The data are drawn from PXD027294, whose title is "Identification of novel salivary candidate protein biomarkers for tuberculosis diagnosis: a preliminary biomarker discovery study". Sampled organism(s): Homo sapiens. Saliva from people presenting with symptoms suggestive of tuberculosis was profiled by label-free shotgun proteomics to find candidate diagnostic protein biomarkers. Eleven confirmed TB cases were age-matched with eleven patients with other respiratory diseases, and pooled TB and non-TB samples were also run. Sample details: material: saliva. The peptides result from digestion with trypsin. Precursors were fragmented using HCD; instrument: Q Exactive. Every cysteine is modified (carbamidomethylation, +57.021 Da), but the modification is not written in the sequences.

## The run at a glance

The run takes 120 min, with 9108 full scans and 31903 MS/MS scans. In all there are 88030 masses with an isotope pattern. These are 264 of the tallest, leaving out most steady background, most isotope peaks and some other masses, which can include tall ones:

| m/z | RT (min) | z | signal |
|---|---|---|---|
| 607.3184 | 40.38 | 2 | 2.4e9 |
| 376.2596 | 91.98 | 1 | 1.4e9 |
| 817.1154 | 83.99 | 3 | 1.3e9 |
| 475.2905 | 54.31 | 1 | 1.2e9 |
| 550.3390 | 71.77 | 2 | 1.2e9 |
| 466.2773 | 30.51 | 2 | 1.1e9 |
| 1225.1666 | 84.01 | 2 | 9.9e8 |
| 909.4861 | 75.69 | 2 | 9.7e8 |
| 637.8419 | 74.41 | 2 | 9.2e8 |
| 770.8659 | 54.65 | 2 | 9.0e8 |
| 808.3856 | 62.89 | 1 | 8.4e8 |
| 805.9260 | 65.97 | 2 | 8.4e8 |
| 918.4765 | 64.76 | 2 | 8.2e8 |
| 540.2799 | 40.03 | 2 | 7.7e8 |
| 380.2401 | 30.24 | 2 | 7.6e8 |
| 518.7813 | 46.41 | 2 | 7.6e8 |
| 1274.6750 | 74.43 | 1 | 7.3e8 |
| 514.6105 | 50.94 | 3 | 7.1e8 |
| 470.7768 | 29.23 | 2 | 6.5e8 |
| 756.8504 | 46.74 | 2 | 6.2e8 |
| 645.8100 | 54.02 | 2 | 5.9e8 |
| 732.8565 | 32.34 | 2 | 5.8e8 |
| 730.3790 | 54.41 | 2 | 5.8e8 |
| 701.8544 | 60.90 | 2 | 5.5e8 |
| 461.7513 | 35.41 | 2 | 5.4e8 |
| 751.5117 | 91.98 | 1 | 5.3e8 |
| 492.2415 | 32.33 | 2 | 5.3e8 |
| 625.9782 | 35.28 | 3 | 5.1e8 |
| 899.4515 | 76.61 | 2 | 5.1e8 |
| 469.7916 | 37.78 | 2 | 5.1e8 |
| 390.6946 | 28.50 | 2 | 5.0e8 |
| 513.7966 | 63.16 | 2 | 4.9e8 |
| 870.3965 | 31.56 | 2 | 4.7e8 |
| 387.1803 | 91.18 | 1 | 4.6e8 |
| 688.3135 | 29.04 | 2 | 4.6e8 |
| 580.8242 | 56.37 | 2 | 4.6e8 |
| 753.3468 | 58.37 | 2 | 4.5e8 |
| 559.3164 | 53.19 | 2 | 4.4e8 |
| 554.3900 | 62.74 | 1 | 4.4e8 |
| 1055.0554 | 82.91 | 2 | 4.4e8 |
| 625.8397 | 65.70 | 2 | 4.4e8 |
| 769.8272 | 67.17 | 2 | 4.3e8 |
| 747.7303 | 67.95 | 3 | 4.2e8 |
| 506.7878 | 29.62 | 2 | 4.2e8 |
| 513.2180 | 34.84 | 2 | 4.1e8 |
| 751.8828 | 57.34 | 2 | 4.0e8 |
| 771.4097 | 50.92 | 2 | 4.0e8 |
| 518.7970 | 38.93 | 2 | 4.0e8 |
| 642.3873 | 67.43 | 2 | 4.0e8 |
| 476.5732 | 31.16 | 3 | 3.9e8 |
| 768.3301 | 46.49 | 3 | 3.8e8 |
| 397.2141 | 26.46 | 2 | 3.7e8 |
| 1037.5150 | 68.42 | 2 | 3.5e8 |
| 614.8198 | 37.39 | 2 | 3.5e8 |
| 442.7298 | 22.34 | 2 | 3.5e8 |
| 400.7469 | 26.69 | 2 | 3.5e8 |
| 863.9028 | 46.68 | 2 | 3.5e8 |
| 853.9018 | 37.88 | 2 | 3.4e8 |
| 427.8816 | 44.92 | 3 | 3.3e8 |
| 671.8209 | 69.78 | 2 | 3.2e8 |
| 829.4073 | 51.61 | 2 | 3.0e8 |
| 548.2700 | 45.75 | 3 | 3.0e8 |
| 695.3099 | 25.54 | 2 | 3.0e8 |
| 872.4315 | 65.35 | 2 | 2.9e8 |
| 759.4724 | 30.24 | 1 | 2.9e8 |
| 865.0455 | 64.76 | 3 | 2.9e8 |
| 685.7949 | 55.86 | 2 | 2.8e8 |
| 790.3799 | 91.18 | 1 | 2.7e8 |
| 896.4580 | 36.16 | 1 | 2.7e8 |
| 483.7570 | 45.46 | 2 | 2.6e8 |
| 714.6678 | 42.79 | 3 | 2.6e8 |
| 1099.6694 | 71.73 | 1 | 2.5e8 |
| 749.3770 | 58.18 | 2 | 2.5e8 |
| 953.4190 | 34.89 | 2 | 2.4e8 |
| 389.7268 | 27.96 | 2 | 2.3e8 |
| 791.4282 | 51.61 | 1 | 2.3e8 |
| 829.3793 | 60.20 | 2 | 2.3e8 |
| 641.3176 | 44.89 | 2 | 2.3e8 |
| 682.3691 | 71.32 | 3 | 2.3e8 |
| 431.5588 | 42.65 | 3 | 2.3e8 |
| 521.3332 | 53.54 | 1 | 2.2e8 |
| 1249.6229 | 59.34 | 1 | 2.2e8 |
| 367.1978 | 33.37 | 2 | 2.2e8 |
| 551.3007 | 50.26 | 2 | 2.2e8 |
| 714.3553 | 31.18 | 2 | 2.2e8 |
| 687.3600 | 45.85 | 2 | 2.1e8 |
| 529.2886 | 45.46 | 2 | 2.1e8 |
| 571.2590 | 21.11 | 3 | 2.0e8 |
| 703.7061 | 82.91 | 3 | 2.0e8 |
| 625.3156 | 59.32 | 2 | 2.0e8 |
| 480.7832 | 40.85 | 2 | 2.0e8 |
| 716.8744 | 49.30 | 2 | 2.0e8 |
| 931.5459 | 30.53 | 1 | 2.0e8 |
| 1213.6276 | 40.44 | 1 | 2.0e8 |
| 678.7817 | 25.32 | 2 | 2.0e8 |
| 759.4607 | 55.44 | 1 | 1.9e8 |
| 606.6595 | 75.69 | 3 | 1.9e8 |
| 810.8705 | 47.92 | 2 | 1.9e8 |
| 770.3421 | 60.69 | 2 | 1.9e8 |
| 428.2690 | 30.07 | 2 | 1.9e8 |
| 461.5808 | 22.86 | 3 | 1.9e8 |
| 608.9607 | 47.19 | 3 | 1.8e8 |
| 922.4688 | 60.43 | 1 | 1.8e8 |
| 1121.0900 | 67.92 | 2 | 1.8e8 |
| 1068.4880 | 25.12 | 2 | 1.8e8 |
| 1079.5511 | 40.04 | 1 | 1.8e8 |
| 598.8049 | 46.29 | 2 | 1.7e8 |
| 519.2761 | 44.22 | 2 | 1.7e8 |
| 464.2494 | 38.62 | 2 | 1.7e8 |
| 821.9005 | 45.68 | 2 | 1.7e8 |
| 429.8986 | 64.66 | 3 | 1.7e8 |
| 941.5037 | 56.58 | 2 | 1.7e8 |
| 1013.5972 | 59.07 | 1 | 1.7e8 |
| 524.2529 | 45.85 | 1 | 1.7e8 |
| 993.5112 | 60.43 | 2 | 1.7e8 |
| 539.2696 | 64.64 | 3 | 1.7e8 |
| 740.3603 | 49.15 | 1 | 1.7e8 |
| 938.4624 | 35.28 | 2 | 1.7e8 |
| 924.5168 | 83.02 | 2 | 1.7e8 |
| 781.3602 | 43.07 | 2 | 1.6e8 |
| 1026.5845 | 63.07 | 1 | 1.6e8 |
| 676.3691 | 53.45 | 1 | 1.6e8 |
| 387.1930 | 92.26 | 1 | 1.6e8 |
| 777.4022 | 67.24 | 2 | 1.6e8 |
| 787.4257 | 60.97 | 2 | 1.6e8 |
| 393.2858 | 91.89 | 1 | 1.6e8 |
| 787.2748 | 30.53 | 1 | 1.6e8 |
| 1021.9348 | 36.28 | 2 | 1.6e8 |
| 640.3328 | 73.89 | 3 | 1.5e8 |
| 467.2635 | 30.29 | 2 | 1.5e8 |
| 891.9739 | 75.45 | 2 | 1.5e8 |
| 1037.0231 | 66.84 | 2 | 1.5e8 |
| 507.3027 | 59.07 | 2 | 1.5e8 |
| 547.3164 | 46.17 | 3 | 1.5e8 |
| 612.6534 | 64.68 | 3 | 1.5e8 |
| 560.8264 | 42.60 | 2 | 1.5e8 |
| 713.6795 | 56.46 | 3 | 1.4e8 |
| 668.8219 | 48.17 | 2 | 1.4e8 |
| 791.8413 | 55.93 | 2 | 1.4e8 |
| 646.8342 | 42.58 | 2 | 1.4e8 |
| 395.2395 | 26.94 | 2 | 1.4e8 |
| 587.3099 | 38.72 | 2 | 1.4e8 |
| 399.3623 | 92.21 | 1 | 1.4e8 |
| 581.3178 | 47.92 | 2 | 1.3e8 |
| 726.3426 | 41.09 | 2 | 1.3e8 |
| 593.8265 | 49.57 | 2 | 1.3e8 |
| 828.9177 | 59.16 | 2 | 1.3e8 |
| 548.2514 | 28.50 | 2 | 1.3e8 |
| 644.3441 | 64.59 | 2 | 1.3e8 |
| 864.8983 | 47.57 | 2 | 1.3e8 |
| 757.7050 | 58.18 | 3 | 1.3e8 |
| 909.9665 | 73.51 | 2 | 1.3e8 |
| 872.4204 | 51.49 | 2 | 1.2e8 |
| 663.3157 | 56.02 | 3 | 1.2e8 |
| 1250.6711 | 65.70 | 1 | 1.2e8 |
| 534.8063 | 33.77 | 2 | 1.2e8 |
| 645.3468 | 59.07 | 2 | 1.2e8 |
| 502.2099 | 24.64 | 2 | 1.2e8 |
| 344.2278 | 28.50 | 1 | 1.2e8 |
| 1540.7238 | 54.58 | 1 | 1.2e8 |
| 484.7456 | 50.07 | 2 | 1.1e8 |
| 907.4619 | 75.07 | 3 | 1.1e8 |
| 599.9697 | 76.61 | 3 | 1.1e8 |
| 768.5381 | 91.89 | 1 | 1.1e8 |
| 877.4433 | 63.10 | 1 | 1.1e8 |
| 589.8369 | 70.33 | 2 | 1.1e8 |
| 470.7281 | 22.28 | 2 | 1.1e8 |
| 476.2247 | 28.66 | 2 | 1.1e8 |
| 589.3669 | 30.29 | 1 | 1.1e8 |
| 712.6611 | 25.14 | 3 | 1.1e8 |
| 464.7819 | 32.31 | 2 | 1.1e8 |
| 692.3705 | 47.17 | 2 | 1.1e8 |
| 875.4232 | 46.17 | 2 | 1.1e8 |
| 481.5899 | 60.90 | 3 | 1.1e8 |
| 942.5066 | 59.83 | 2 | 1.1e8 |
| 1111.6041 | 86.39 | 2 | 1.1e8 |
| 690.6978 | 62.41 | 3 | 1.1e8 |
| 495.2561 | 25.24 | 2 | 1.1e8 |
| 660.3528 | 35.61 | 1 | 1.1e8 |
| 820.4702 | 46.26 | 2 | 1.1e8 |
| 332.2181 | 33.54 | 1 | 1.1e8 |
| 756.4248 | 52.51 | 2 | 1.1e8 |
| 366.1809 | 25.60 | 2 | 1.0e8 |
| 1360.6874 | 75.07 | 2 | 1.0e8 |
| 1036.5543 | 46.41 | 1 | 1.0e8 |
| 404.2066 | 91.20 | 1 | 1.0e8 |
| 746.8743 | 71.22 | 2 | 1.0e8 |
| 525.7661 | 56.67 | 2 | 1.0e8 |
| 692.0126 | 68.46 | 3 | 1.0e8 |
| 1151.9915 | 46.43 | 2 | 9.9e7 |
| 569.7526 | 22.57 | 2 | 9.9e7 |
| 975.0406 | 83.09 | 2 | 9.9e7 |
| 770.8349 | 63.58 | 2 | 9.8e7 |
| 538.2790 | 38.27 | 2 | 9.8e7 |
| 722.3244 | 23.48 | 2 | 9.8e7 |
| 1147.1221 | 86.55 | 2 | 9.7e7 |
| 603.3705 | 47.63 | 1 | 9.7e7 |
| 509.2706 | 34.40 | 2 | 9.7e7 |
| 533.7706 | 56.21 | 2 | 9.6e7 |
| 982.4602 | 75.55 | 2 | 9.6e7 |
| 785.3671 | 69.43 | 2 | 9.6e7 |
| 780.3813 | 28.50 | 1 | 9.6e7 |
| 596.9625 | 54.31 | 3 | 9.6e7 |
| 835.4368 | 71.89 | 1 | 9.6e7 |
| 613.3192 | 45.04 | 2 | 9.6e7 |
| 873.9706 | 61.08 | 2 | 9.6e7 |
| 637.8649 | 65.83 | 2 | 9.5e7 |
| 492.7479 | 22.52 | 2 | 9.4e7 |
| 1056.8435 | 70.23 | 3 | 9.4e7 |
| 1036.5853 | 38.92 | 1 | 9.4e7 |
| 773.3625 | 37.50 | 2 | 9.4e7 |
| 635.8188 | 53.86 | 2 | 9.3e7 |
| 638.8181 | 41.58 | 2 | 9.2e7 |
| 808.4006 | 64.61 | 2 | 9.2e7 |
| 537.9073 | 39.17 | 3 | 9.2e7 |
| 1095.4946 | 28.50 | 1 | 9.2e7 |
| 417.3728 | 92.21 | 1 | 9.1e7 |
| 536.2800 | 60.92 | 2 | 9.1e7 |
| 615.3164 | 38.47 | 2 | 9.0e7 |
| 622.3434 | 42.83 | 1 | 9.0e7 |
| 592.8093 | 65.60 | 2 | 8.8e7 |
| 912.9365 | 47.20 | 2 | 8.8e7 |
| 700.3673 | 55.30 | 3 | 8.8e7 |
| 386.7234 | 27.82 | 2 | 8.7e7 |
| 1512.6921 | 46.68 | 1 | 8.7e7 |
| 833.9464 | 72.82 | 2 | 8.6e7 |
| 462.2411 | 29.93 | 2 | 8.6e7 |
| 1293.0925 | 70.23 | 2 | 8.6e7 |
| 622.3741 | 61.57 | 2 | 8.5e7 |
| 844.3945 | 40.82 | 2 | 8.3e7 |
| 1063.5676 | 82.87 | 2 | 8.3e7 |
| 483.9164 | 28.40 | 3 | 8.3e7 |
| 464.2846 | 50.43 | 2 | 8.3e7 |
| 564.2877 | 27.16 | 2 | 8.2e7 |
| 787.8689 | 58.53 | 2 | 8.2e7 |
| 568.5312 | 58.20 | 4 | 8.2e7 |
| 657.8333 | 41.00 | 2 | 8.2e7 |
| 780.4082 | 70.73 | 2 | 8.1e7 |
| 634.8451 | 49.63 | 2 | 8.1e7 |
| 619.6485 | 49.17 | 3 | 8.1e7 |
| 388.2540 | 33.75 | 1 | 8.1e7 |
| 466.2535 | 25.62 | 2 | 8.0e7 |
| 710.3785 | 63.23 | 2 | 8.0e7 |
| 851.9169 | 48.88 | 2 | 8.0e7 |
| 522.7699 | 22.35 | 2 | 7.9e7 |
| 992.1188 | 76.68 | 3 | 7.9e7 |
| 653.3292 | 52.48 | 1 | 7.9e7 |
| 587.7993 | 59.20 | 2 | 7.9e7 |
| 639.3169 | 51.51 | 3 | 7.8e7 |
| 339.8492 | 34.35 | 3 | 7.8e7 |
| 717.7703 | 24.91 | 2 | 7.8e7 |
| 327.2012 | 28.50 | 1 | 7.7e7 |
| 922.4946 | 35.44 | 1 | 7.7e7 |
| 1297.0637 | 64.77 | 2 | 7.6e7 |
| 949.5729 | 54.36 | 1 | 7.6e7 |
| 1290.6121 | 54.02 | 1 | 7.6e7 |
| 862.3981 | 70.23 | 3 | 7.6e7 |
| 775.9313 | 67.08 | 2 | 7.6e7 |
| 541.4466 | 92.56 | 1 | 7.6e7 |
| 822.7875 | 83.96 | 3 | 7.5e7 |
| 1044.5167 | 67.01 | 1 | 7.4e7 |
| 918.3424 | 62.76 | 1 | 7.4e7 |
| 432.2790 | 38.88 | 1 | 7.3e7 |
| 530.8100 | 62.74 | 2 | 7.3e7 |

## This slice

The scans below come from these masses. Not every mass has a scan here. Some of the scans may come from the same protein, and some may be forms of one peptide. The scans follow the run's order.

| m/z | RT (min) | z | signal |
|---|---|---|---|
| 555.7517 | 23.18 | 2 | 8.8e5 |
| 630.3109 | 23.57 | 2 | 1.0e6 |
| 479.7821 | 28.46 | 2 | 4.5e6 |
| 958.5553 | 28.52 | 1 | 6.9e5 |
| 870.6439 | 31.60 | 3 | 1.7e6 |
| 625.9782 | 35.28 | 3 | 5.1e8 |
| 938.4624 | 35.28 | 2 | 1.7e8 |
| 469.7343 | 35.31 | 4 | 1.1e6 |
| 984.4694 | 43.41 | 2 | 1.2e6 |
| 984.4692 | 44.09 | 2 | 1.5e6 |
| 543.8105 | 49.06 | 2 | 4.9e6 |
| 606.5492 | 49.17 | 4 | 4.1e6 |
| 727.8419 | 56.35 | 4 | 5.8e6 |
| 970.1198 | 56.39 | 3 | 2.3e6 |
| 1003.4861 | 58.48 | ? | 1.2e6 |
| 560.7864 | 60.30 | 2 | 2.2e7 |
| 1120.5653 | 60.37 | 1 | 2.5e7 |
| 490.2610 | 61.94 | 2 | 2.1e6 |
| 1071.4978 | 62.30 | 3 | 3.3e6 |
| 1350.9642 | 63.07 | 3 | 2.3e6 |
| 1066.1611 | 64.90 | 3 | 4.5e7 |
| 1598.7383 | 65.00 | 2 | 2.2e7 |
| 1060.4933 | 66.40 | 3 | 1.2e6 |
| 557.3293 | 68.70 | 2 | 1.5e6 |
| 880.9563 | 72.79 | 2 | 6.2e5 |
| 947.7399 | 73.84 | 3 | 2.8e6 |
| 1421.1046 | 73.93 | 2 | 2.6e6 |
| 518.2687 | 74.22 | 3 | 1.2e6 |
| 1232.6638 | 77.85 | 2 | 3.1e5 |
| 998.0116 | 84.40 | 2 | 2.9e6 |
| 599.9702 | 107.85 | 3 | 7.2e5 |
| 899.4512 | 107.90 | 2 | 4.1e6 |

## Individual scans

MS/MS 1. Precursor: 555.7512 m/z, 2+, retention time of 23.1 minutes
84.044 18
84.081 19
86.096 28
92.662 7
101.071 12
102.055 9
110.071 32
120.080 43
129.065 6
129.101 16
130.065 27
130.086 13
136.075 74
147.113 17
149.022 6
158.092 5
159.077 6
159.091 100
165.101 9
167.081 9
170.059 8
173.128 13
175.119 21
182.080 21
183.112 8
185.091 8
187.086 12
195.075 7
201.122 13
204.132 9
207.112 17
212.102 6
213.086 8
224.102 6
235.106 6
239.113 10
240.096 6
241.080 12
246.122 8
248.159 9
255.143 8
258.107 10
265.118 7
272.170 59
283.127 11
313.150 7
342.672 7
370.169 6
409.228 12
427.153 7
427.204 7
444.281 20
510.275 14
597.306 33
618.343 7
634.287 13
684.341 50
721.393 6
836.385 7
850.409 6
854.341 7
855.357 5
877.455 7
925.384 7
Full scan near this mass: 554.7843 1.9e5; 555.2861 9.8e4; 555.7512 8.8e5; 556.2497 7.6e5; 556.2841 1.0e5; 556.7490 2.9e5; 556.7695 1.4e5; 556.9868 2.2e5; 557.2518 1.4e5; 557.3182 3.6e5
Matched peaks:
W immonium 159.091
y2 272.170
y6 684.341
y5 597.306
H immonium 110.071
y1 175.119
a1 84.044
y4 510.275
Q immonium 101.071
y3 409.228
b2 241.080
E immonium 102.055
y2-NH3 255.143
a2 213.086
y6++ 342.672
b3 427.153
y7-NH3++ 427.204
y1-NH3 158.092
Assignment: [Gln->pyro-Glu]-QEWSSTHPR
Estimated probability: 99%
Protein: Cornulin (CRNN, Q9UBG3)

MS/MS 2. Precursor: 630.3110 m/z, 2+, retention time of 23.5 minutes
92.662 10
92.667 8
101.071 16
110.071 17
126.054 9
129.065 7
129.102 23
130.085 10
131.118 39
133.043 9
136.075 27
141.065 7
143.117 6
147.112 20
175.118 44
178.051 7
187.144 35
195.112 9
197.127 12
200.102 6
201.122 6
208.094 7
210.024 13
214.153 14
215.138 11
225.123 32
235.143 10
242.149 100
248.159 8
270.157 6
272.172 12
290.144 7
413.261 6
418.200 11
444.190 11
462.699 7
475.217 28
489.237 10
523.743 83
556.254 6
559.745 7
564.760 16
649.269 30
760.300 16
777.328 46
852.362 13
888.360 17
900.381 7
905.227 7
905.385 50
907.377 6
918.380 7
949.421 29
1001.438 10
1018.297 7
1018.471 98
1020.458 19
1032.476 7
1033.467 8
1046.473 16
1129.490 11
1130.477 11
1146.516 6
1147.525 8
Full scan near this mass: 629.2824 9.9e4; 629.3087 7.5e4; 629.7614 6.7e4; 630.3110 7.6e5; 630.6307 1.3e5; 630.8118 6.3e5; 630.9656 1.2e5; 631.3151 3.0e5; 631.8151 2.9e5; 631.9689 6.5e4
Matched peaks:
b2 242.149
y8 1018.471
y7 905.385
y6 777.328
y1 175.118
b2-NH3 225.123
y5 649.269
y7-NH3 888.360
Q immonium 101.071
y9-H2O++ 564.760
y6-NH3 760.300
a2 214.153
y7-H2O++ 444.190
y3 418.200
y9-NH3 1129.490
y4 489.237
y8-NH3 1001.438
C(cam) immonium 133.043
y9 M+1 1147.525
y2 290.144
y9 1146.516
int. AQ 200.102
Assignment: IQLQQCAQDR
Estimated probability: 99%
Protein: Ly6/PLAUR domain-containing protein 3 (LYPD3, O95274)

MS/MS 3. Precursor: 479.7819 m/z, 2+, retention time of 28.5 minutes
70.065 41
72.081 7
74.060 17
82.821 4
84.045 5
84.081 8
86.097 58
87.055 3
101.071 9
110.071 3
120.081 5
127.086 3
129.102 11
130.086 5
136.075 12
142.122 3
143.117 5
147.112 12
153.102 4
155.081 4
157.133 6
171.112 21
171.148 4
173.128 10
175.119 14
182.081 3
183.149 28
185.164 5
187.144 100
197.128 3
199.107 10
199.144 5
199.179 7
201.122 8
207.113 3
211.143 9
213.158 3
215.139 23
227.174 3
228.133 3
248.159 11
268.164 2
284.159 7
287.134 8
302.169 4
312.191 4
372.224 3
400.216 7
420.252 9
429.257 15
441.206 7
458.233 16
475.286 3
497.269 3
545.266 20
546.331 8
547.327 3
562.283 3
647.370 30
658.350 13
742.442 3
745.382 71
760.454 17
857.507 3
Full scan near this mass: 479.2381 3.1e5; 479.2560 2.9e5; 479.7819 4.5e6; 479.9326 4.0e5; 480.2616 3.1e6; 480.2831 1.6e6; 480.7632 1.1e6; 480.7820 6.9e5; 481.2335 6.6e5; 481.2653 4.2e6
Matched peaks:
L/I immonium 86.097
P immonium 70.065
y6 647.370
a2 171.112
a1 74.060
y7 760.454
y8++ 429.257
y1 147.112
y2 248.159
y1-H2O 129.102
b2 199.107
y8-H2O++ 420.252
int. TAN 287.134
K-NH3 immonium 84.081
int. LTAN 400.216
y1-NH3 130.086
b3 312.191
y7-H2O 742.442
y4 475.286
N immonium 87.055
int. PLTAN 497.269
y8 857.507
Assignment: TPLTANITK
Estimated probability: 99%
Protein: Immunoglobulin alpha-2 heavy chain (P0DOX2) (or a close relative)

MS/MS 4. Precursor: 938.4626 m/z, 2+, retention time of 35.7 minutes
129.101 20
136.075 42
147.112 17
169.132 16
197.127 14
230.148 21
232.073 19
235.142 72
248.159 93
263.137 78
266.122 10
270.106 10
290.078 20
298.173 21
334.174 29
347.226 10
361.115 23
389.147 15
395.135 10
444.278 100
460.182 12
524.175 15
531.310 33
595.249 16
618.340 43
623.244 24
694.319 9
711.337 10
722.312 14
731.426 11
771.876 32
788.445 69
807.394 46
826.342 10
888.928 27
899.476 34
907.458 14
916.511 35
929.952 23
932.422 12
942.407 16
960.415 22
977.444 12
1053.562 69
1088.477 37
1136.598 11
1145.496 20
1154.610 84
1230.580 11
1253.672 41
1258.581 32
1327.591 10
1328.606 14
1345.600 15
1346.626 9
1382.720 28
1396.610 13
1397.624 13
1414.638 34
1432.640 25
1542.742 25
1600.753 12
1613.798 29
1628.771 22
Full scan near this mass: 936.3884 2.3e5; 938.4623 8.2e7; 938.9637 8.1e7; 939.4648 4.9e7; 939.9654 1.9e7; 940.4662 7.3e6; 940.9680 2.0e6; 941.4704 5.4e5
Matched peaks:
y4 444.278
y2 248.159
y11 1154.610
b2 263.137
a2 235.142
y8 788.445
y10 1053.562
y15++ 807.394
y6 618.340
Y immonium 136.075
y12 1253.672
b9 1088.477
y9 916.511
y9-NH3 899.476
b13-H2O 1414.638
y5 531.310
b11 1258.581
y14++ 771.876
b3 334.174
y15 1613.798
y13 1382.720
y16++ 888.928
b13 1432.640
y14 1542.742
b5 623.244
int. ACE 361.115
parent-NH3++ 929.952
b8 960.415
b15 1628.771
y2-H2O 230.148
int. PVT 298.173
int. CE 290.078
y1-H2O 129.101
b10 1145.496
int. AC 232.073
y1 147.112
a5 595.249
b8-H2O 942.407
int. PV-CO 169.132
b12 1345.600
int. YACE 524.175
int. CEV 389.147
int. PV 197.127
b6 722.312
int. ACEV 460.182
a8 932.422
a11 1230.580
y7 731.426
y11-H2O 1136.598
b12-H2O 1327.591
int. HQ 266.122
y3 347.226
int. YAC 395.135
a6 694.319
Assignment: VYACEVTHQGLSSPVTK
Estimated probability: 99%
Protein: Immunoglobulin kappa light chain (P0DOX7) (or a close relative)

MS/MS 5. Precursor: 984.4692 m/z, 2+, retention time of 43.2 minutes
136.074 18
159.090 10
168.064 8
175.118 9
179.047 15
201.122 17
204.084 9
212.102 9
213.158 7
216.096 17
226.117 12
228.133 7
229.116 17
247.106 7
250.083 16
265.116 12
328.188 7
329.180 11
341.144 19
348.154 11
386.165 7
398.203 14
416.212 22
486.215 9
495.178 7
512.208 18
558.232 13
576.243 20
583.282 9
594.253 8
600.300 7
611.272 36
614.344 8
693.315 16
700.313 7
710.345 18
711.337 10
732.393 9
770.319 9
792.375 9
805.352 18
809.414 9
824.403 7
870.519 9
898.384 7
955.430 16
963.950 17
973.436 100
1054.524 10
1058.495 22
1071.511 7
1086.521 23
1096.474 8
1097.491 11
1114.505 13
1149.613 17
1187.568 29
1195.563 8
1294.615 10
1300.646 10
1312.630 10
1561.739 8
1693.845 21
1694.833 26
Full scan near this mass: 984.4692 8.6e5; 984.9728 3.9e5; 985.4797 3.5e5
Matched peaks:
y9 973.436
y11 1187.568
y10 1086.521
y4 416.212
y5 576.243
Y immonium 136.074
y7 805.352
y9-H2O 955.430
y4-H2O 398.203
y5-H2O 558.232
b2 265.116
int. SQL 329.180
b3-H2O 348.154
y12 1300.646
b2-H2O 247.106
Assignment: YTTSSQLTLPATQCPDGK
Estimated probability: 90%
Protein: Immunoglobulin alpha-2 heavy chain (P0DOX2) (or a close relative)

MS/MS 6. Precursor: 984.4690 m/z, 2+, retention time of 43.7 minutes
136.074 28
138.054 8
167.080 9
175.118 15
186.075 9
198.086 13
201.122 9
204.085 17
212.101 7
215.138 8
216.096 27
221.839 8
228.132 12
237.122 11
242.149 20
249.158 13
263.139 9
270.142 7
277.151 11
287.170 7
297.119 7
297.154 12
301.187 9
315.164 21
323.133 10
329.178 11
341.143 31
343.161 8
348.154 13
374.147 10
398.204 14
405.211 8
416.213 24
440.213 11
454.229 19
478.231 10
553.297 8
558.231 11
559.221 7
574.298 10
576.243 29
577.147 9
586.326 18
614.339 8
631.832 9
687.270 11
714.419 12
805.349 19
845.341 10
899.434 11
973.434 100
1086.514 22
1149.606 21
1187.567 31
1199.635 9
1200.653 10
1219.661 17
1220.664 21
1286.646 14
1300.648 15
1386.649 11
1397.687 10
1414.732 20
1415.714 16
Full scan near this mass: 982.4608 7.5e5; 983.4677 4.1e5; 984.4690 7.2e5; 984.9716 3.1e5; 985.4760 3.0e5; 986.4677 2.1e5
Same precursor as scan 5. Recurring here: scan 5's y4, y5, y7, y9, y10, y11 and y12.
Matched peaks:
y9 973.434
y11 1187.567
y5 576.243
Y immonium 136.074
y4 416.213
y10 1086.514
y7 805.349
y12 1300.648
y4-H2O 398.204
b3-H2O 348.154
int. SQL 329.178
a2 237.122
y5-H2O 558.231
y6-NH3 687.270
y5-NH3 559.221
int. PAT 270.142
Assignment: YTTSSQLTLPATQCPDGK
Estimated probability: 90%
Protein: Immunoglobulin alpha-2 heavy chain (P0DOX2) (or a close relative)

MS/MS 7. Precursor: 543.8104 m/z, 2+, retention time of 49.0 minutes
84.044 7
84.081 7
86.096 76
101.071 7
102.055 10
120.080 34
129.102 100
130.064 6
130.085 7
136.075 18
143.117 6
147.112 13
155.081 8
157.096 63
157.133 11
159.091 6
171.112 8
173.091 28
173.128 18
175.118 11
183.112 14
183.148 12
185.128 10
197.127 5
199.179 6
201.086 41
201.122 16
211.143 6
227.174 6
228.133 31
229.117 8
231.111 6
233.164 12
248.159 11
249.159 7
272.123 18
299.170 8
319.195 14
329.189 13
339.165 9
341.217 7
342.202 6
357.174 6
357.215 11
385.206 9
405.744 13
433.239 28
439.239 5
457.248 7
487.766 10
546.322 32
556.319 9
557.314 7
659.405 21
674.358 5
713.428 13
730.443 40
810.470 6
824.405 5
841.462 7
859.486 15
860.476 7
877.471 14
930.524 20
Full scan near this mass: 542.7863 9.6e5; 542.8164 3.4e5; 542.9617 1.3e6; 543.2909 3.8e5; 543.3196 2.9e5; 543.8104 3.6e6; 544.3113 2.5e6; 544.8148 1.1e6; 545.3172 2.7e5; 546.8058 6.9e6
Matched peaks:
L/I immonium 86.096
y6 730.443
b2 228.133
y5 659.405
y7 859.486
a3 329.189
y6-NH3 713.428
y1 175.118
y6-NH3++ 357.215
b3-H2O 339.165
b5 556.319
K-NH3 immonium 84.081
y3-NH3 457.248
b3 357.174
W immonium 159.091
Assignment: LNQ[Deamidated]AKGWLR
Estimated probability: 80%
Other contenders: LNQAKGWLR at M+1 (5%); something else (15%)
Protein: Vinculin (VCL, P18206)

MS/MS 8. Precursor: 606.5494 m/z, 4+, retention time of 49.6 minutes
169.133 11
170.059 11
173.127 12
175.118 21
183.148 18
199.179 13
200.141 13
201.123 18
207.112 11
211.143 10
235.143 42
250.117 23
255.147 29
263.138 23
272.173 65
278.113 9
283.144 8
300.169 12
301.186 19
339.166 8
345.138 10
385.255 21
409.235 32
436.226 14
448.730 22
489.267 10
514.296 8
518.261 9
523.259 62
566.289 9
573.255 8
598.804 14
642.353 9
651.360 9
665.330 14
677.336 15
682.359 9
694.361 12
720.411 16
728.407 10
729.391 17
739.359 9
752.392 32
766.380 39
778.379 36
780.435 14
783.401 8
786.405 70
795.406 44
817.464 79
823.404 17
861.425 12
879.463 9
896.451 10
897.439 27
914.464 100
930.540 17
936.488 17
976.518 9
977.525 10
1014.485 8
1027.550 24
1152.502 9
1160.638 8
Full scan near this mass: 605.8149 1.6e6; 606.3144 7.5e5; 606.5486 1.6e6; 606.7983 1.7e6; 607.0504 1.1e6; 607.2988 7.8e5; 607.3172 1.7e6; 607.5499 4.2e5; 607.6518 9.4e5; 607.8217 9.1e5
Matched peaks:
y4 523.259
y6 795.406
a2 235.143
y6-NH3 778.379
b2 263.138
y1 175.118
y5-NH3 677.336
y3 436.226
y5 694.361
b10++ 573.255
y5-NH3++ 339.166
Assignment: VYACEVTHQGLSSPVTK[Carbamyl]SFNR
Estimated probability: 40%
Other contenders: something else (60%)
Protein: Immunoglobulin kappa light chain (P0DOX7) (or a close relative), if the peptide is right

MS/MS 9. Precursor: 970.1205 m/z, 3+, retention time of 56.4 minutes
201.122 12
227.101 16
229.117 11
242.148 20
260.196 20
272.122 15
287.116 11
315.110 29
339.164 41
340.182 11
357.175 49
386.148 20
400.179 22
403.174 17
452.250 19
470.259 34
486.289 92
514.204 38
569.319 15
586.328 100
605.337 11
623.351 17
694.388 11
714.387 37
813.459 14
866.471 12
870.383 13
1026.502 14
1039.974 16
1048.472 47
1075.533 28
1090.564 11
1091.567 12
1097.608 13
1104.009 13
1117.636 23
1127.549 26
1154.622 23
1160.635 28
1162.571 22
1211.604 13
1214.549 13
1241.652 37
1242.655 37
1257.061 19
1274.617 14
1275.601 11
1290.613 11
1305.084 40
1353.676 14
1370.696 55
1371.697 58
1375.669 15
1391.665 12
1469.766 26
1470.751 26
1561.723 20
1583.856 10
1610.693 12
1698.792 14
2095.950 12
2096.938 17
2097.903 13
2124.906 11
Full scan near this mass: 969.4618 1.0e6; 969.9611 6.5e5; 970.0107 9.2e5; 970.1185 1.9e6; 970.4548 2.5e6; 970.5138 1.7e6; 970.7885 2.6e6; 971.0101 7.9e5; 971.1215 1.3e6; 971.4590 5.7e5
Matched peaks:
y4 486.289
y18++ 1048.472
y23++ 1305.084
int. PGCAQ 514.204
int. PGC 315.110
y10 1127.549
y2 260.196
int. PGCA 386.148
y14 1561.723
y5 623.351
y18 M+1 2096.938
y18-NH3++ 1039.974
y12 1375.669
y9 1026.502
y11 1274.617
y15 1698.792
y19-NH3++ 1104.009
y8 866.471
y18 2095.950
y5-H2O 605.337
y6 694.388
Assignment: SVLPGCAQPWNHGETFTCTAAHPELK
Estimated probability: 98%
Protein: Immunoglobulin alpha-2 heavy chain (P0DOX2) (or a close relative)

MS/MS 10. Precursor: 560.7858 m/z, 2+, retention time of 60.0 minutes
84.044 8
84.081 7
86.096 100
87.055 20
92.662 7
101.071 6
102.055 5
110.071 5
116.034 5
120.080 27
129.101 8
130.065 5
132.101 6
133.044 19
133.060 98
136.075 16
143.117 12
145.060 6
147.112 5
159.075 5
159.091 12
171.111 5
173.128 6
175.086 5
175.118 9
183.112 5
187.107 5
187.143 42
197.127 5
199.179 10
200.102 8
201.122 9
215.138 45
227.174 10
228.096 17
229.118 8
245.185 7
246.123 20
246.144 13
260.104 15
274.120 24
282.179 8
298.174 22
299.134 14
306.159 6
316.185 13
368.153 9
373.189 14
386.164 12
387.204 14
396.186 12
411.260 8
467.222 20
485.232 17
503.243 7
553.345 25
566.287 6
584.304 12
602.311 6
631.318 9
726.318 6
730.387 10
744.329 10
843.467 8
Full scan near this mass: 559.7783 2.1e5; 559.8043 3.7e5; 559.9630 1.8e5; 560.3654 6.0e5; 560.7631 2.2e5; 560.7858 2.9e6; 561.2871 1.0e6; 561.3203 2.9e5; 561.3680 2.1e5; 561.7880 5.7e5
Matched peaks:
L/I immonium 86.096
y1 133.060
N immonium 87.055
C(cam) immonium 133.044
b6-H2O 485.232
b3-H2O 228.096
b4-H2O 299.134
int. VCL 373.189
int. CLL 387.204
y2 246.144
b7-H2O 584.304
b5-H2O 386.164
b8-H2O 744.329
y2-NH3 229.118
b6 503.243
b2 145.060
b7 602.311
y1-NH3 116.034
Assignment: SGTASVVCLLN
Estimated probability: 99%
Protein: Immunoglobulin kappa light chain (P0DOX7) (or a close relative)

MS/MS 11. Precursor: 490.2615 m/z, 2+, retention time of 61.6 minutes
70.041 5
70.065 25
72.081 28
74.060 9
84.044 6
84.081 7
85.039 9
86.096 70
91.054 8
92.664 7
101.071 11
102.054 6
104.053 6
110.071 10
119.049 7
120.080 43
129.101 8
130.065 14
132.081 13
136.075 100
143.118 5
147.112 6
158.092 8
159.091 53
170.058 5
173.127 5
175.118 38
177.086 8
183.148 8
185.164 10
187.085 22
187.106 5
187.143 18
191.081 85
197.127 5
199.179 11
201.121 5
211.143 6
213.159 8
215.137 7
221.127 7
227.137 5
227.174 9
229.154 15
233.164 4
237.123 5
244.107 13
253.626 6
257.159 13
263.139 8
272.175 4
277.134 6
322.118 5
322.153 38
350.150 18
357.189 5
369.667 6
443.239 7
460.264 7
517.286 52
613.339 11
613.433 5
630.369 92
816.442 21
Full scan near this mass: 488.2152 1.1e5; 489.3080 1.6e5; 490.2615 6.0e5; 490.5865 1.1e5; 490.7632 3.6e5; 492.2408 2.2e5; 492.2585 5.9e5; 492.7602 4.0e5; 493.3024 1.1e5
Matched peaks:
Y immonium 136.075
y5 630.369
L/I immonium 86.096
W immonium 159.091
y4 517.286
y1 175.118
a2 322.153
V immonium 72.081
y6 816.442
b2 350.150
y2-NH3 257.159
int. GW 244.107
y5-NH3 613.339
y1-NH3 158.092
y3 460.264
y3-NH3 443.239
int. WIG 357.189
Assignment: YWIGWVR
Estimated probability: 99%
Protein: Immunoglobulin heavy variable 5-51 (IGHV5-51, A0A0C4DH38)

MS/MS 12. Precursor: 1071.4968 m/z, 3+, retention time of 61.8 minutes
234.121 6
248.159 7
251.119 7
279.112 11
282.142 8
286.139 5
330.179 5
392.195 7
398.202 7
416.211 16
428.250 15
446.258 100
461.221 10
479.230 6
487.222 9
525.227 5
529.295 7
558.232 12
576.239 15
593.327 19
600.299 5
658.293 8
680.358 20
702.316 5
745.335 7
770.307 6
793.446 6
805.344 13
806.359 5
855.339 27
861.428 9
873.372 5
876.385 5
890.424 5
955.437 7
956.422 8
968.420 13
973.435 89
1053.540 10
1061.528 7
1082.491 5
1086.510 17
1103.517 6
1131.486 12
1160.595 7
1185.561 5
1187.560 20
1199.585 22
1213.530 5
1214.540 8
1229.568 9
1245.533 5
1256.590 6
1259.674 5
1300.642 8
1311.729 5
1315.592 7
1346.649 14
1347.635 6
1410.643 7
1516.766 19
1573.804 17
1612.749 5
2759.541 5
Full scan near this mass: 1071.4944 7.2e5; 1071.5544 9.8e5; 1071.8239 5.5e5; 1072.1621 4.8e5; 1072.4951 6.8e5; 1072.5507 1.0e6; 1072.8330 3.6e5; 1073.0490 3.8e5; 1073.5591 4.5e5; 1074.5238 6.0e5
Matched peaks:
y9 973.435
y11 1187.560
y10 1086.510
y4 416.211
y5 576.239
y7 805.344
y5-H2O 558.232
y9++ 487.222
y9-NH3 956.422
y12 1300.642
y4-H2O 398.202
y9-H2O 955.437
y27-H2O++ 1410.643
a2 234.121
int. GDL 286.139
y8 876.385
b12 1245.533
b8 873.372
Assignment: NFP[Oxidation]PSQDASGDLYTTSSQLTLPATQCPDGK
Estimated probability: 20%
Other contenders: NFPP[Oxidation]SQDASGDLYTTSSQLTLPATQCPDGK (20%); something else (60%)
Protein: Immunoglobulin alpha-2 heavy chain (P0DOX2) (or a close relative), if the peptide is right

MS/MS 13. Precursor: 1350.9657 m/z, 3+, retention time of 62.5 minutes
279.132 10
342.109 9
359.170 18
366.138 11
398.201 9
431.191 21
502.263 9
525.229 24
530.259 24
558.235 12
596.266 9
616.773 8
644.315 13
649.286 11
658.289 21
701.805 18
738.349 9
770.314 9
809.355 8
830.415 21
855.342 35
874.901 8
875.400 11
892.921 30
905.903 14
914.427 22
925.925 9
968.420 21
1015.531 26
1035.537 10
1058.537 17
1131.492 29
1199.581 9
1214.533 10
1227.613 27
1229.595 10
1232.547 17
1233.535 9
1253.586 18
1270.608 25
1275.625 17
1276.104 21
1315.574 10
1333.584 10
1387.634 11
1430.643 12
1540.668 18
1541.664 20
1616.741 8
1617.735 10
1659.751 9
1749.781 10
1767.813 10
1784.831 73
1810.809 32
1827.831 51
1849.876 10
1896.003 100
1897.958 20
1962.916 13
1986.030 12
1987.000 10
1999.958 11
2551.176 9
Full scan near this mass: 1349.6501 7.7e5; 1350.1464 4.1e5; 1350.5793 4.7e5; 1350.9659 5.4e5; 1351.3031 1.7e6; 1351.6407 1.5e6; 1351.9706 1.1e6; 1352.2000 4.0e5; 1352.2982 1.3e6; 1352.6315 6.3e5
Matched peaks: -
Assignment: no peptide assigned

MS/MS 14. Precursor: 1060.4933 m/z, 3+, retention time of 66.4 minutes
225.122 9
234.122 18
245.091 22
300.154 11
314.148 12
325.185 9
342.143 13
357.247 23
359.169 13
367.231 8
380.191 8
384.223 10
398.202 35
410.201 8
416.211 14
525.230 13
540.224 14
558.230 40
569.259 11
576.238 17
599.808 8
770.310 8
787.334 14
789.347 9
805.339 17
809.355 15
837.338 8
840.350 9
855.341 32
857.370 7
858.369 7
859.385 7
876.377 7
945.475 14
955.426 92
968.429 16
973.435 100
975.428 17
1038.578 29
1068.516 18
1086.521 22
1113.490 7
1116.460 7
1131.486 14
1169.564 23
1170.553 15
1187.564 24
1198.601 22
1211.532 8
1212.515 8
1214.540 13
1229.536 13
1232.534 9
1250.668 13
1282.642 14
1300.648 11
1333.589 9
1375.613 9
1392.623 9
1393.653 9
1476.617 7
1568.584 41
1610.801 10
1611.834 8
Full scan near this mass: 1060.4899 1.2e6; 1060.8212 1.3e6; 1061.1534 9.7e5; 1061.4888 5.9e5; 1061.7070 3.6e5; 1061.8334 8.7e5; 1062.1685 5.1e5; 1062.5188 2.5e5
Matched peaks: -
Assignment: none found

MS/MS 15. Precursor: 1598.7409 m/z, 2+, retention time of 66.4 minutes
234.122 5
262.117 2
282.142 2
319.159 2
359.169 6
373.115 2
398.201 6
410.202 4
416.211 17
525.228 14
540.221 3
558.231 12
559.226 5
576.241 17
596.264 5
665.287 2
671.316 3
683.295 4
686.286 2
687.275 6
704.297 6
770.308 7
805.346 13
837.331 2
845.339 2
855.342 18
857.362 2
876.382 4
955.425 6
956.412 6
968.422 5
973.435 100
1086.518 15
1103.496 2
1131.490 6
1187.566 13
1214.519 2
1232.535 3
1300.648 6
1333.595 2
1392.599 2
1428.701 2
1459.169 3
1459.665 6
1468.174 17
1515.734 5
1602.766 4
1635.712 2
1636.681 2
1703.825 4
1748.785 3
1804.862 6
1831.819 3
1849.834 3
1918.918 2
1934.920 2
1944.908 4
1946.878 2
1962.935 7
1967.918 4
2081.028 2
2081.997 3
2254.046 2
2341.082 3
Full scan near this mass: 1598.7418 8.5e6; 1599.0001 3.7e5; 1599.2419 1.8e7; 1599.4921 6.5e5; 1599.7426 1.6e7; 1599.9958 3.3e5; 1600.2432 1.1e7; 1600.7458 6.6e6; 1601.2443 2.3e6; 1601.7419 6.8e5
Compared with scan 5, the neutral mass is about 1228.54 Da heavier. The peaks in common include scan 5's y4, y5, y7, y9, y10, y11 and y12.
Matched peaks:
y9 973.435
y5 576.241
y4 416.211
y28++ 1468.174
y10 1086.518
int. PPSQD 525.228
y7 805.346
y11 1187.566
y5-H2O 558.231
y9-H2O 955.425
b3 359.169
y6-NH3 687.275
y28-NH3++ 1459.665
y17 1804.862
y12 1300.648
y9-NH3 956.412
y4-H2O 398.201
y6 704.297
int. PPSQDA 596.264
a2 234.122
y14 1515.734
int. PPSQ 410.202
y15 1602.766
y8 876.382
y16 1703.825
y18 1967.918
b6 671.316
y28-H2O++ 1459.169
y6-H2O 686.286
int. PPS 282.142
b13 1392.599
y13 1428.701
int. CPD 373.115
b2 262.117
y3 319.159
Assignment: NFPPSQDASGDLYTTSSQLTLPATQCPDGK
Estimated probability: 99%
Protein: Immunoglobulin alpha-2 heavy chain (P0DOX2) (or a close relative)

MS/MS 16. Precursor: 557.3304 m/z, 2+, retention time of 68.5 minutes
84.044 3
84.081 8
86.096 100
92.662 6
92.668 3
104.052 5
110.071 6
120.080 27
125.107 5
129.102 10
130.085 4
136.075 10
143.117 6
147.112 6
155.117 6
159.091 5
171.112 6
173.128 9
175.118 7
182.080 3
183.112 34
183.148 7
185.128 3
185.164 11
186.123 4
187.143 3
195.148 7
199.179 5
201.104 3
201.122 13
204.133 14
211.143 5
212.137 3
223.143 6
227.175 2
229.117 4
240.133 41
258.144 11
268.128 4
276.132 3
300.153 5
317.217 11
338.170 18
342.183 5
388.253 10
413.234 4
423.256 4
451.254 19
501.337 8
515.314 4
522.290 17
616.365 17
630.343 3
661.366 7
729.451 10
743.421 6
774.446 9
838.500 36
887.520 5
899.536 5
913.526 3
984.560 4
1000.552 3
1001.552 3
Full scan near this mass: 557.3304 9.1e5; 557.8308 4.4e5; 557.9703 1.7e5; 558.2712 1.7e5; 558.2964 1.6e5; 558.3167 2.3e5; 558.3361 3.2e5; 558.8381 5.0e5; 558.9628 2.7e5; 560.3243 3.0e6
Matched peaks:
L/I immonium 86.096
b3-H2O 240.133
y8-H2O 838.500
b2-H2O 183.112
b2 201.122
b3 258.144
y1-H2O 129.102
a2 173.128
K-NH3 immonium 84.081
y1 147.112
int. GL 171.112
y7 743.421
int. GL-CO 143.117
int. LL-CO 199.179
int. LD 229.117
y5 515.314
y1-NH3 130.085
y9 913.526
y6 630.343
y10 M+1 1001.552
int. AL 185.128
y10 1000.552
int. LL 227.175
Assignment: LSGLLDSPALK
Estimated probability: 99%
Protein: Fatty acid synthase (FASN, P49327)

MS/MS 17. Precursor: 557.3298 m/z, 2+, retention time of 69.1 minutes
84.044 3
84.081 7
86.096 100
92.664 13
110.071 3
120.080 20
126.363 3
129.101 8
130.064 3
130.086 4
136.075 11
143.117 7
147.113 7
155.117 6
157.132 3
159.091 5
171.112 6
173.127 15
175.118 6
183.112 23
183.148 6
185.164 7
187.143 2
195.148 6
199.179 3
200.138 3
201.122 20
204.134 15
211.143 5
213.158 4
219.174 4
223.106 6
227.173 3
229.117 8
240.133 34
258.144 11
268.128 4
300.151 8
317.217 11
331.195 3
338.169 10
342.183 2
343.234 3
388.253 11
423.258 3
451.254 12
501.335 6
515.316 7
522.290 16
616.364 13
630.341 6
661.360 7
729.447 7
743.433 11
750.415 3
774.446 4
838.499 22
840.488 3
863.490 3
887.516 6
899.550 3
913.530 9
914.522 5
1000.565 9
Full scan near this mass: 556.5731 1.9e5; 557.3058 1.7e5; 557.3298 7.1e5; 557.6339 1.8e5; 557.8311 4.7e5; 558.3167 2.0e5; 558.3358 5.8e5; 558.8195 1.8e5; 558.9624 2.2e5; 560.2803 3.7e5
The same precursor as scan 16. Shared peaks include that scan's b2, b3, y1, y5, y6, y7, y9 and y10.
Matched peaks:
L/I immonium 86.096
b3-H2O 240.133
b2-H2O 183.112
y8-H2O 838.499
b2 201.122
a2 173.127
y7 743.433
b3 258.144
y10 1000.565
y9 913.530
y1-H2O 129.101
int. LD 229.117
y1 147.113
int. GL-CO 143.117
K-NH3 immonium 84.081
y5 515.316
int. GL 171.112
y6 630.341
y1-NH3 130.086
int. LL 227.173
int. LL-CO 199.179
Assignment: LSGLLDSPALK
Estimated probability: 99%
Protein: Fatty acid synthase (FASN, P49327)

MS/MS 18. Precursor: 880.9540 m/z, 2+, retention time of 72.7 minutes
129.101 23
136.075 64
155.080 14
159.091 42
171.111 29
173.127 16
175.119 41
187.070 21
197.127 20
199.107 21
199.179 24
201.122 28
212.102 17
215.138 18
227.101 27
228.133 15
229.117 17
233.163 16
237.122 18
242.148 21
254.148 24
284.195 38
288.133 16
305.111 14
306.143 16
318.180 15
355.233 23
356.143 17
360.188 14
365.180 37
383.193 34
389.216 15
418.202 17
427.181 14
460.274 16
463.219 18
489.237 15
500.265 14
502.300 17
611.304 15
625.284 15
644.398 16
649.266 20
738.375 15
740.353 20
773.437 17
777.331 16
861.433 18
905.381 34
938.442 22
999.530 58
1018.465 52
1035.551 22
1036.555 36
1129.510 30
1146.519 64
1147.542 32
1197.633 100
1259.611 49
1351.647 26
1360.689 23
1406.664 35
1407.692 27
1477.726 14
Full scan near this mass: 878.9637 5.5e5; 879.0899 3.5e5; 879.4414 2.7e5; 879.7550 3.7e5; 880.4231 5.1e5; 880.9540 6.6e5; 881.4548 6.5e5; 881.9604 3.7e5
Relative to scan 2, this peptide measures about 501.29 Da heavier. Recurring here: that scan's y1, y3, y4, y5, y6, y7, y8 and y9.
Matched peaks:
y9 1146.519
y8 1018.465
y10 1259.611
y1 175.119
b3 284.195
y11 1406.664
y7 905.381
y9-NH3 1129.510
b2 171.111
b4 355.233
y5 649.266
b5 502.300
y3 418.202
y6 777.331
int. FIQ 389.216
y4 489.237
y12 1477.726
Assignment: GLLAFIQLQQCAQDR
Estimated probability: 99%
Protein: Ly6/PLAUR domain-containing protein 3 (LYPD3, O95274)

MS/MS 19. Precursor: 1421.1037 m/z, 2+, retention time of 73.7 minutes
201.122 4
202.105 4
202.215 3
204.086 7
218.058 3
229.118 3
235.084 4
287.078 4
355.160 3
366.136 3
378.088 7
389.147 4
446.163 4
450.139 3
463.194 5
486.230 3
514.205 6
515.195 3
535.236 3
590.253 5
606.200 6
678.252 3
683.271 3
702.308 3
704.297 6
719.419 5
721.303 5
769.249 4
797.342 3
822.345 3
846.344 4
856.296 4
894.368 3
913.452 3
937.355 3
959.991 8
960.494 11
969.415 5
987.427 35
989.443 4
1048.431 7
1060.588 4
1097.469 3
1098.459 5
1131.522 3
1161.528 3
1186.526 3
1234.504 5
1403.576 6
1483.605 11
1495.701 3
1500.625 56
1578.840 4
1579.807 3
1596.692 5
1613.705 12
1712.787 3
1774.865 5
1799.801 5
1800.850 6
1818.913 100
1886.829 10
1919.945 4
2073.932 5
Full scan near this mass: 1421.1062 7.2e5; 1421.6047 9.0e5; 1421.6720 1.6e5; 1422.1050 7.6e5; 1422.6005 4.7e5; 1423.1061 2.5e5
Matched peaks:
y13 1500.625
y8 987.427
y14 1613.705
y13-NH3 1483.605
y17 1886.829
int. CGC 378.088
y12 1403.576
int. PGCAQ 514.205
y6 704.297
b5 606.200
int. PWNHGE 721.303
y14-NH3 1596.692
y5 590.253
y9-NH3 1098.459
y8-H2O 969.415
y16 1799.801
b7 856.296
b3 389.147
b6 769.249
a2 201.122
b4 446.163
y15 1712.787
int. CG 218.058
y10 1186.526
b8-H2O 937.355
y9-H2O 1097.469
b2 229.118
int. PWNH 535.236
Assignment: DLCGCYSVSSVLPGCAQPWNHGETF
Estimated probability: 99%
Protein: Immunoglobulin alpha-2 heavy chain (P0DOX2) (or a close relative)

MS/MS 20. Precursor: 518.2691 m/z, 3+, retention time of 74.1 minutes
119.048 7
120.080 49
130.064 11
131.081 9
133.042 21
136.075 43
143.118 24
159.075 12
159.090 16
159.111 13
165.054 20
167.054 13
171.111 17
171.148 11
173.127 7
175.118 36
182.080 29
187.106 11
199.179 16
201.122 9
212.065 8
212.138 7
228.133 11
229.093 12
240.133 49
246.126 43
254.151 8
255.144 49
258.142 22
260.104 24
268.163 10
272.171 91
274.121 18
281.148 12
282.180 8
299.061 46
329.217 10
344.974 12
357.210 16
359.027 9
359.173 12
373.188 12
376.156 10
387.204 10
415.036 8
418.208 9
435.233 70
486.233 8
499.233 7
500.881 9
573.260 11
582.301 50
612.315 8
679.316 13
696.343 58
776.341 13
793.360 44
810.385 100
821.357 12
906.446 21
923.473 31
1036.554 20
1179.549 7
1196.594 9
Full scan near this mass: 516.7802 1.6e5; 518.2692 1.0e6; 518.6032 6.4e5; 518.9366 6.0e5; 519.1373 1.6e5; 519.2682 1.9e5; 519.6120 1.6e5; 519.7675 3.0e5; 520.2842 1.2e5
Matched peaks:
y6 810.385
y2 272.171
y3 435.233
y5 696.343
y4 582.301
b3-H2O 240.133
y2-NH3 255.144
F immonium 120.080
y6-NH3 793.360
Y immonium 136.075
int. CL-CO 246.126
y1 175.118
y7 923.473
int. VC 260.104
b3 258.142
C(cam) immonium 133.042
y7-NH3 906.446
y8 1036.554
int. CL 274.121
b4 357.210
y5-NH3 679.316
int. SV-CO 159.111
b2 159.075
int. NN 229.093
int. VCL 373.188
int. VVC 359.173
int. LN 228.133
int. SV 187.106
int. CLL 387.204
a4 329.217
y3-NH3 418.208
a2 131.081
b6-H2O 612.315
y9-NH3 1179.549
b5-H2O 499.233
Assignment: ASVVCLLNNFYPR
Estimated probability: 99%
Protein: Immunoglobulin kappa light chain (P0DOX7) (or a close relative)

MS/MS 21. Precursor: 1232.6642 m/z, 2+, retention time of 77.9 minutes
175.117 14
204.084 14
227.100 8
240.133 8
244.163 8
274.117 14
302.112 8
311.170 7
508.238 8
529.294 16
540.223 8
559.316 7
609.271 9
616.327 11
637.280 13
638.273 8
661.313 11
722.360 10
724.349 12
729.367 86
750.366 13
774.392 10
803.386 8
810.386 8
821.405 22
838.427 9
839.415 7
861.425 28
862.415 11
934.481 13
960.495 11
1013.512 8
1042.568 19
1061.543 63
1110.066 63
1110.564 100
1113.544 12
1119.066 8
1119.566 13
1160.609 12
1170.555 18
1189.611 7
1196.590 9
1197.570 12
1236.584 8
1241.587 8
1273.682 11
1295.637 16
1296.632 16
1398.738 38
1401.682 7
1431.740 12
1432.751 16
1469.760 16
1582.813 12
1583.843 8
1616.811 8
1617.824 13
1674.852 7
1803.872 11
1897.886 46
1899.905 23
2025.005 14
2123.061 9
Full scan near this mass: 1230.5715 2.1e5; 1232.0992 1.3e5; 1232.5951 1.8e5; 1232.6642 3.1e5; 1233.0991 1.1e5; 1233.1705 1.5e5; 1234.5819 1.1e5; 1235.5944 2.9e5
Matched peaks:
b23++ M+1 1110.564
b23++ 1110.066
y11 1061.543
y9 861.425
y5 529.294
y12 1160.609
y6 616.327
y10 960.495
y8 774.392
y2 244.163
Assignment: DLAAARLFGKGTTVTVSSASPTSPK at M+2
Estimated probability: 90%
Protein: Immunoglobulin alpha-2 heavy chain (P0DOX2)

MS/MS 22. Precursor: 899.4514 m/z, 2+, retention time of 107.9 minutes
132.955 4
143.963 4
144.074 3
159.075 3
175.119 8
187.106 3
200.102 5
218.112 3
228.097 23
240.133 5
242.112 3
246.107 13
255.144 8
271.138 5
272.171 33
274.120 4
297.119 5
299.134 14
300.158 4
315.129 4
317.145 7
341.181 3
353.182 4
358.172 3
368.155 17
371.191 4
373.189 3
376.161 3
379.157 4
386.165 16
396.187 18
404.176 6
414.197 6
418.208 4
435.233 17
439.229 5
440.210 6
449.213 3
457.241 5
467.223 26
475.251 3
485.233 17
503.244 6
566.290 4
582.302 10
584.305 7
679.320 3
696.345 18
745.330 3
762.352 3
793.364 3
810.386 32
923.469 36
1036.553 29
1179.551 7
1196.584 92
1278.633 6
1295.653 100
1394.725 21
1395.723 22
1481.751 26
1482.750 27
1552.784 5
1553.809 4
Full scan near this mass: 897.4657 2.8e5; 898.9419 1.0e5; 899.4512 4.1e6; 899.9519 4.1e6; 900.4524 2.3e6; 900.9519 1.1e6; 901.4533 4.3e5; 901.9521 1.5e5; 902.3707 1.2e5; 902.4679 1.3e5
Against scan 20, this peptide measures about 245.10 Da heavier. Shared peaks include scan 20's y1, y2, y3, y4, y5, y6, y7 and y8. Shifted by that mass: scan 20's b2 to 404.176 (b5 here), b3 to 503.244 (b6 here).
Matched peaks:
y10 1295.653
y9 1196.584
y7 923.469
y2 272.171
y6 810.386
y8 1036.553
y12 M+1 1482.750
y12 1481.751
b3-H2O 228.097
y11 M+1 1395.723
y11 1394.725
y5 696.345
y3 435.233
b6-H2O 485.233
b5-H2O 386.165
b4-H2O 299.134
b3 246.107
y4 582.302
y2-NH3 255.144
y1 175.119
b4 317.145
b7-H2O 584.305
y9-NH3 1179.551
b6 503.244
b5 404.176
y10-NH3 1278.633
y13 1552.784
int. CL 274.120
y3-NH3 418.208
int. SV 187.106
int. GT 159.075
int. NNF 376.161
y6-NH3 793.364
int. VCL 373.189
y5-NH3 679.320
a3 218.112
a6 475.251
Assignment: SGTASVVCLLNNFYPR
Estimated probability: 99%
Protein: Immunoglobulin kappa light chain (P0DOX7) (or a close relative)

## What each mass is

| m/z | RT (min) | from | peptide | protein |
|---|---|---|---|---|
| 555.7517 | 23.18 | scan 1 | [Gln->pyro-Glu]-QEWSSTHPR | CRNN |
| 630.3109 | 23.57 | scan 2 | IQLQQCAQDR | LYPD3 |
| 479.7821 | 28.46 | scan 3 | TPLTANITK | Immunoglobulin alpha-2 heavy chain (P0DOX2) (or a close relative) |
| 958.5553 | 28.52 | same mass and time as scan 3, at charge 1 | TPLTANITK | Immunoglobulin alpha-2 heavy chain (P0DOX2) (or a close relative) |
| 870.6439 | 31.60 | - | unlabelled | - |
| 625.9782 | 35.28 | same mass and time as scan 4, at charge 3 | VYACEVTHQGLSSPVTK | Immunoglobulin kappa light chain (P0DOX7) (or a close relative) |
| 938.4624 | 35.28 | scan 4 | VYACEVTHQGLSSPVTK | Immunoglobulin kappa light chain (P0DOX7) (or a close relative) |
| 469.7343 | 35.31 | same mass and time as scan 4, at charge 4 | VYACEVTHQGLSSPVTK | Immunoglobulin kappa light chain (P0DOX7) (or a close relative) |
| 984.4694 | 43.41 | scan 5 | YTTSSQLTLPATQCPDGK | Immunoglobulin alpha-2 heavy chain (P0DOX2) (or a close relative) |
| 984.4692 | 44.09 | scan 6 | YTTSSQLTLPATQCPDGK | Immunoglobulin alpha-2 heavy chain (P0DOX2) (or a close relative) |
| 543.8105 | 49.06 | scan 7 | LNQ[Deamidated]AKGWLR (uncertain) | VCL |
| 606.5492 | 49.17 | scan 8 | VYACEVTHQGLSSPVTK[Carbamyl]SFNR (only a guess) | Immunoglobulin kappa light chain (P0DOX7) (or a close relative), if the peptide is right |
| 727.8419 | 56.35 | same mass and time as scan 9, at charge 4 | SVLPGCAQPWNHGETFTCTAAHPELK | Immunoglobulin alpha-2 heavy chain (P0DOX2) (or a close relative) |
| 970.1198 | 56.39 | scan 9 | SVLPGCAQPWNHGETFTCTAAHPELK | Immunoglobulin alpha-2 heavy chain (P0DOX2) (or a close relative) |
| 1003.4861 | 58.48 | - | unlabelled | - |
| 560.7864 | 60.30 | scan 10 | SGTASVVCLLN | Immunoglobulin kappa light chain (P0DOX7) (or a close relative) |
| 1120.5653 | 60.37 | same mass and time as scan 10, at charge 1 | SGTASVVCLLN | Immunoglobulin kappa light chain (P0DOX7) (or a close relative) |
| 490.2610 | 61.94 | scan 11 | YWIGWVR | IGHV5-51 |
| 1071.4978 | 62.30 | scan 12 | NFP[Oxidation]PSQDASGDLYTTSSQLTLPATQCPDGK (only a guess) | Immunoglobulin alpha-2 heavy chain (P0DOX2) (or a close relative), if the peptide is right |
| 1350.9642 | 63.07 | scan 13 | unlabelled | - |
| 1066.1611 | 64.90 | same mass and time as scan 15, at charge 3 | NFPPSQDASGDLYTTSSQLTLPATQCPDGK | Immunoglobulin alpha-2 heavy chain (P0DOX2) (or a close relative) |
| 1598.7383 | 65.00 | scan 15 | NFPPSQDASGDLYTTSSQLTLPATQCPDGK | Immunoglobulin alpha-2 heavy chain (P0DOX2) (or a close relative) |
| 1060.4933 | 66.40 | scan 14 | unlabelled | - |
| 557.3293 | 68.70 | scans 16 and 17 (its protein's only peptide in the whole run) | LSGLLDSPALK | FASN (rests on one peptide) |
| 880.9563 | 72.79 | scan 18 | GLLAFIQLQQCAQDR | LYPD3 |
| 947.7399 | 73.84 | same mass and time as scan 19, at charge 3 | DLCGCYSVSSVLPGCAQPWNHGETF | Immunoglobulin alpha-2 heavy chain (P0DOX2) (or a close relative) |
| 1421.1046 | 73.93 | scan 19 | DLCGCYSVSSVLPGCAQPWNHGETF | Immunoglobulin alpha-2 heavy chain (P0DOX2) (or a close relative) |
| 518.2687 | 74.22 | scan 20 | ASVVCLLNNFYPR | Immunoglobulin kappa light chain (P0DOX7) (or a close relative) |
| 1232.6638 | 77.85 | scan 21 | DLAAARLFGKGTTVTVSSASPTSPK at M+2 | Immunoglobulin alpha-2 heavy chain (P0DOX2) |
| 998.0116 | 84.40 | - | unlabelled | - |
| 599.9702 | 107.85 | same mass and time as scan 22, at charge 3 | SGTASVVCLLNNFYPR | Immunoglobulin kappa light chain (P0DOX7) (or a close relative) |
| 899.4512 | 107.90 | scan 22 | SGTASVVCLLNNFYPR | Immunoglobulin kappa light chain (P0DOX7) (or a close relative) |

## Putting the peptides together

- Scans 2 and 18: 2 peptides of Ly6/PLAUR domain-containing protein 3 (LYPD3, O95274). These scans cover residues 98-112 of its 346 residues.
- Scans 3, 5, 6, 9, 15, 19 and 21: 6 peptides of Immunoglobulin alpha-2 heavy chain (P0DOX2). These scans cover residues 98-122, 167-196 and 280-323 of its 455 residues. 5 of the peptides could also come from a close relative. Scan 12 may belong here too.
- Scans 4, 10, 20 and 22: 4 peptides of Immunoglobulin kappa light chain (P0DOX7). These scans cover residues 127-142 and 191-207 of its 214 residues. Each could also come from a close relative. Scan 8 may belong here too.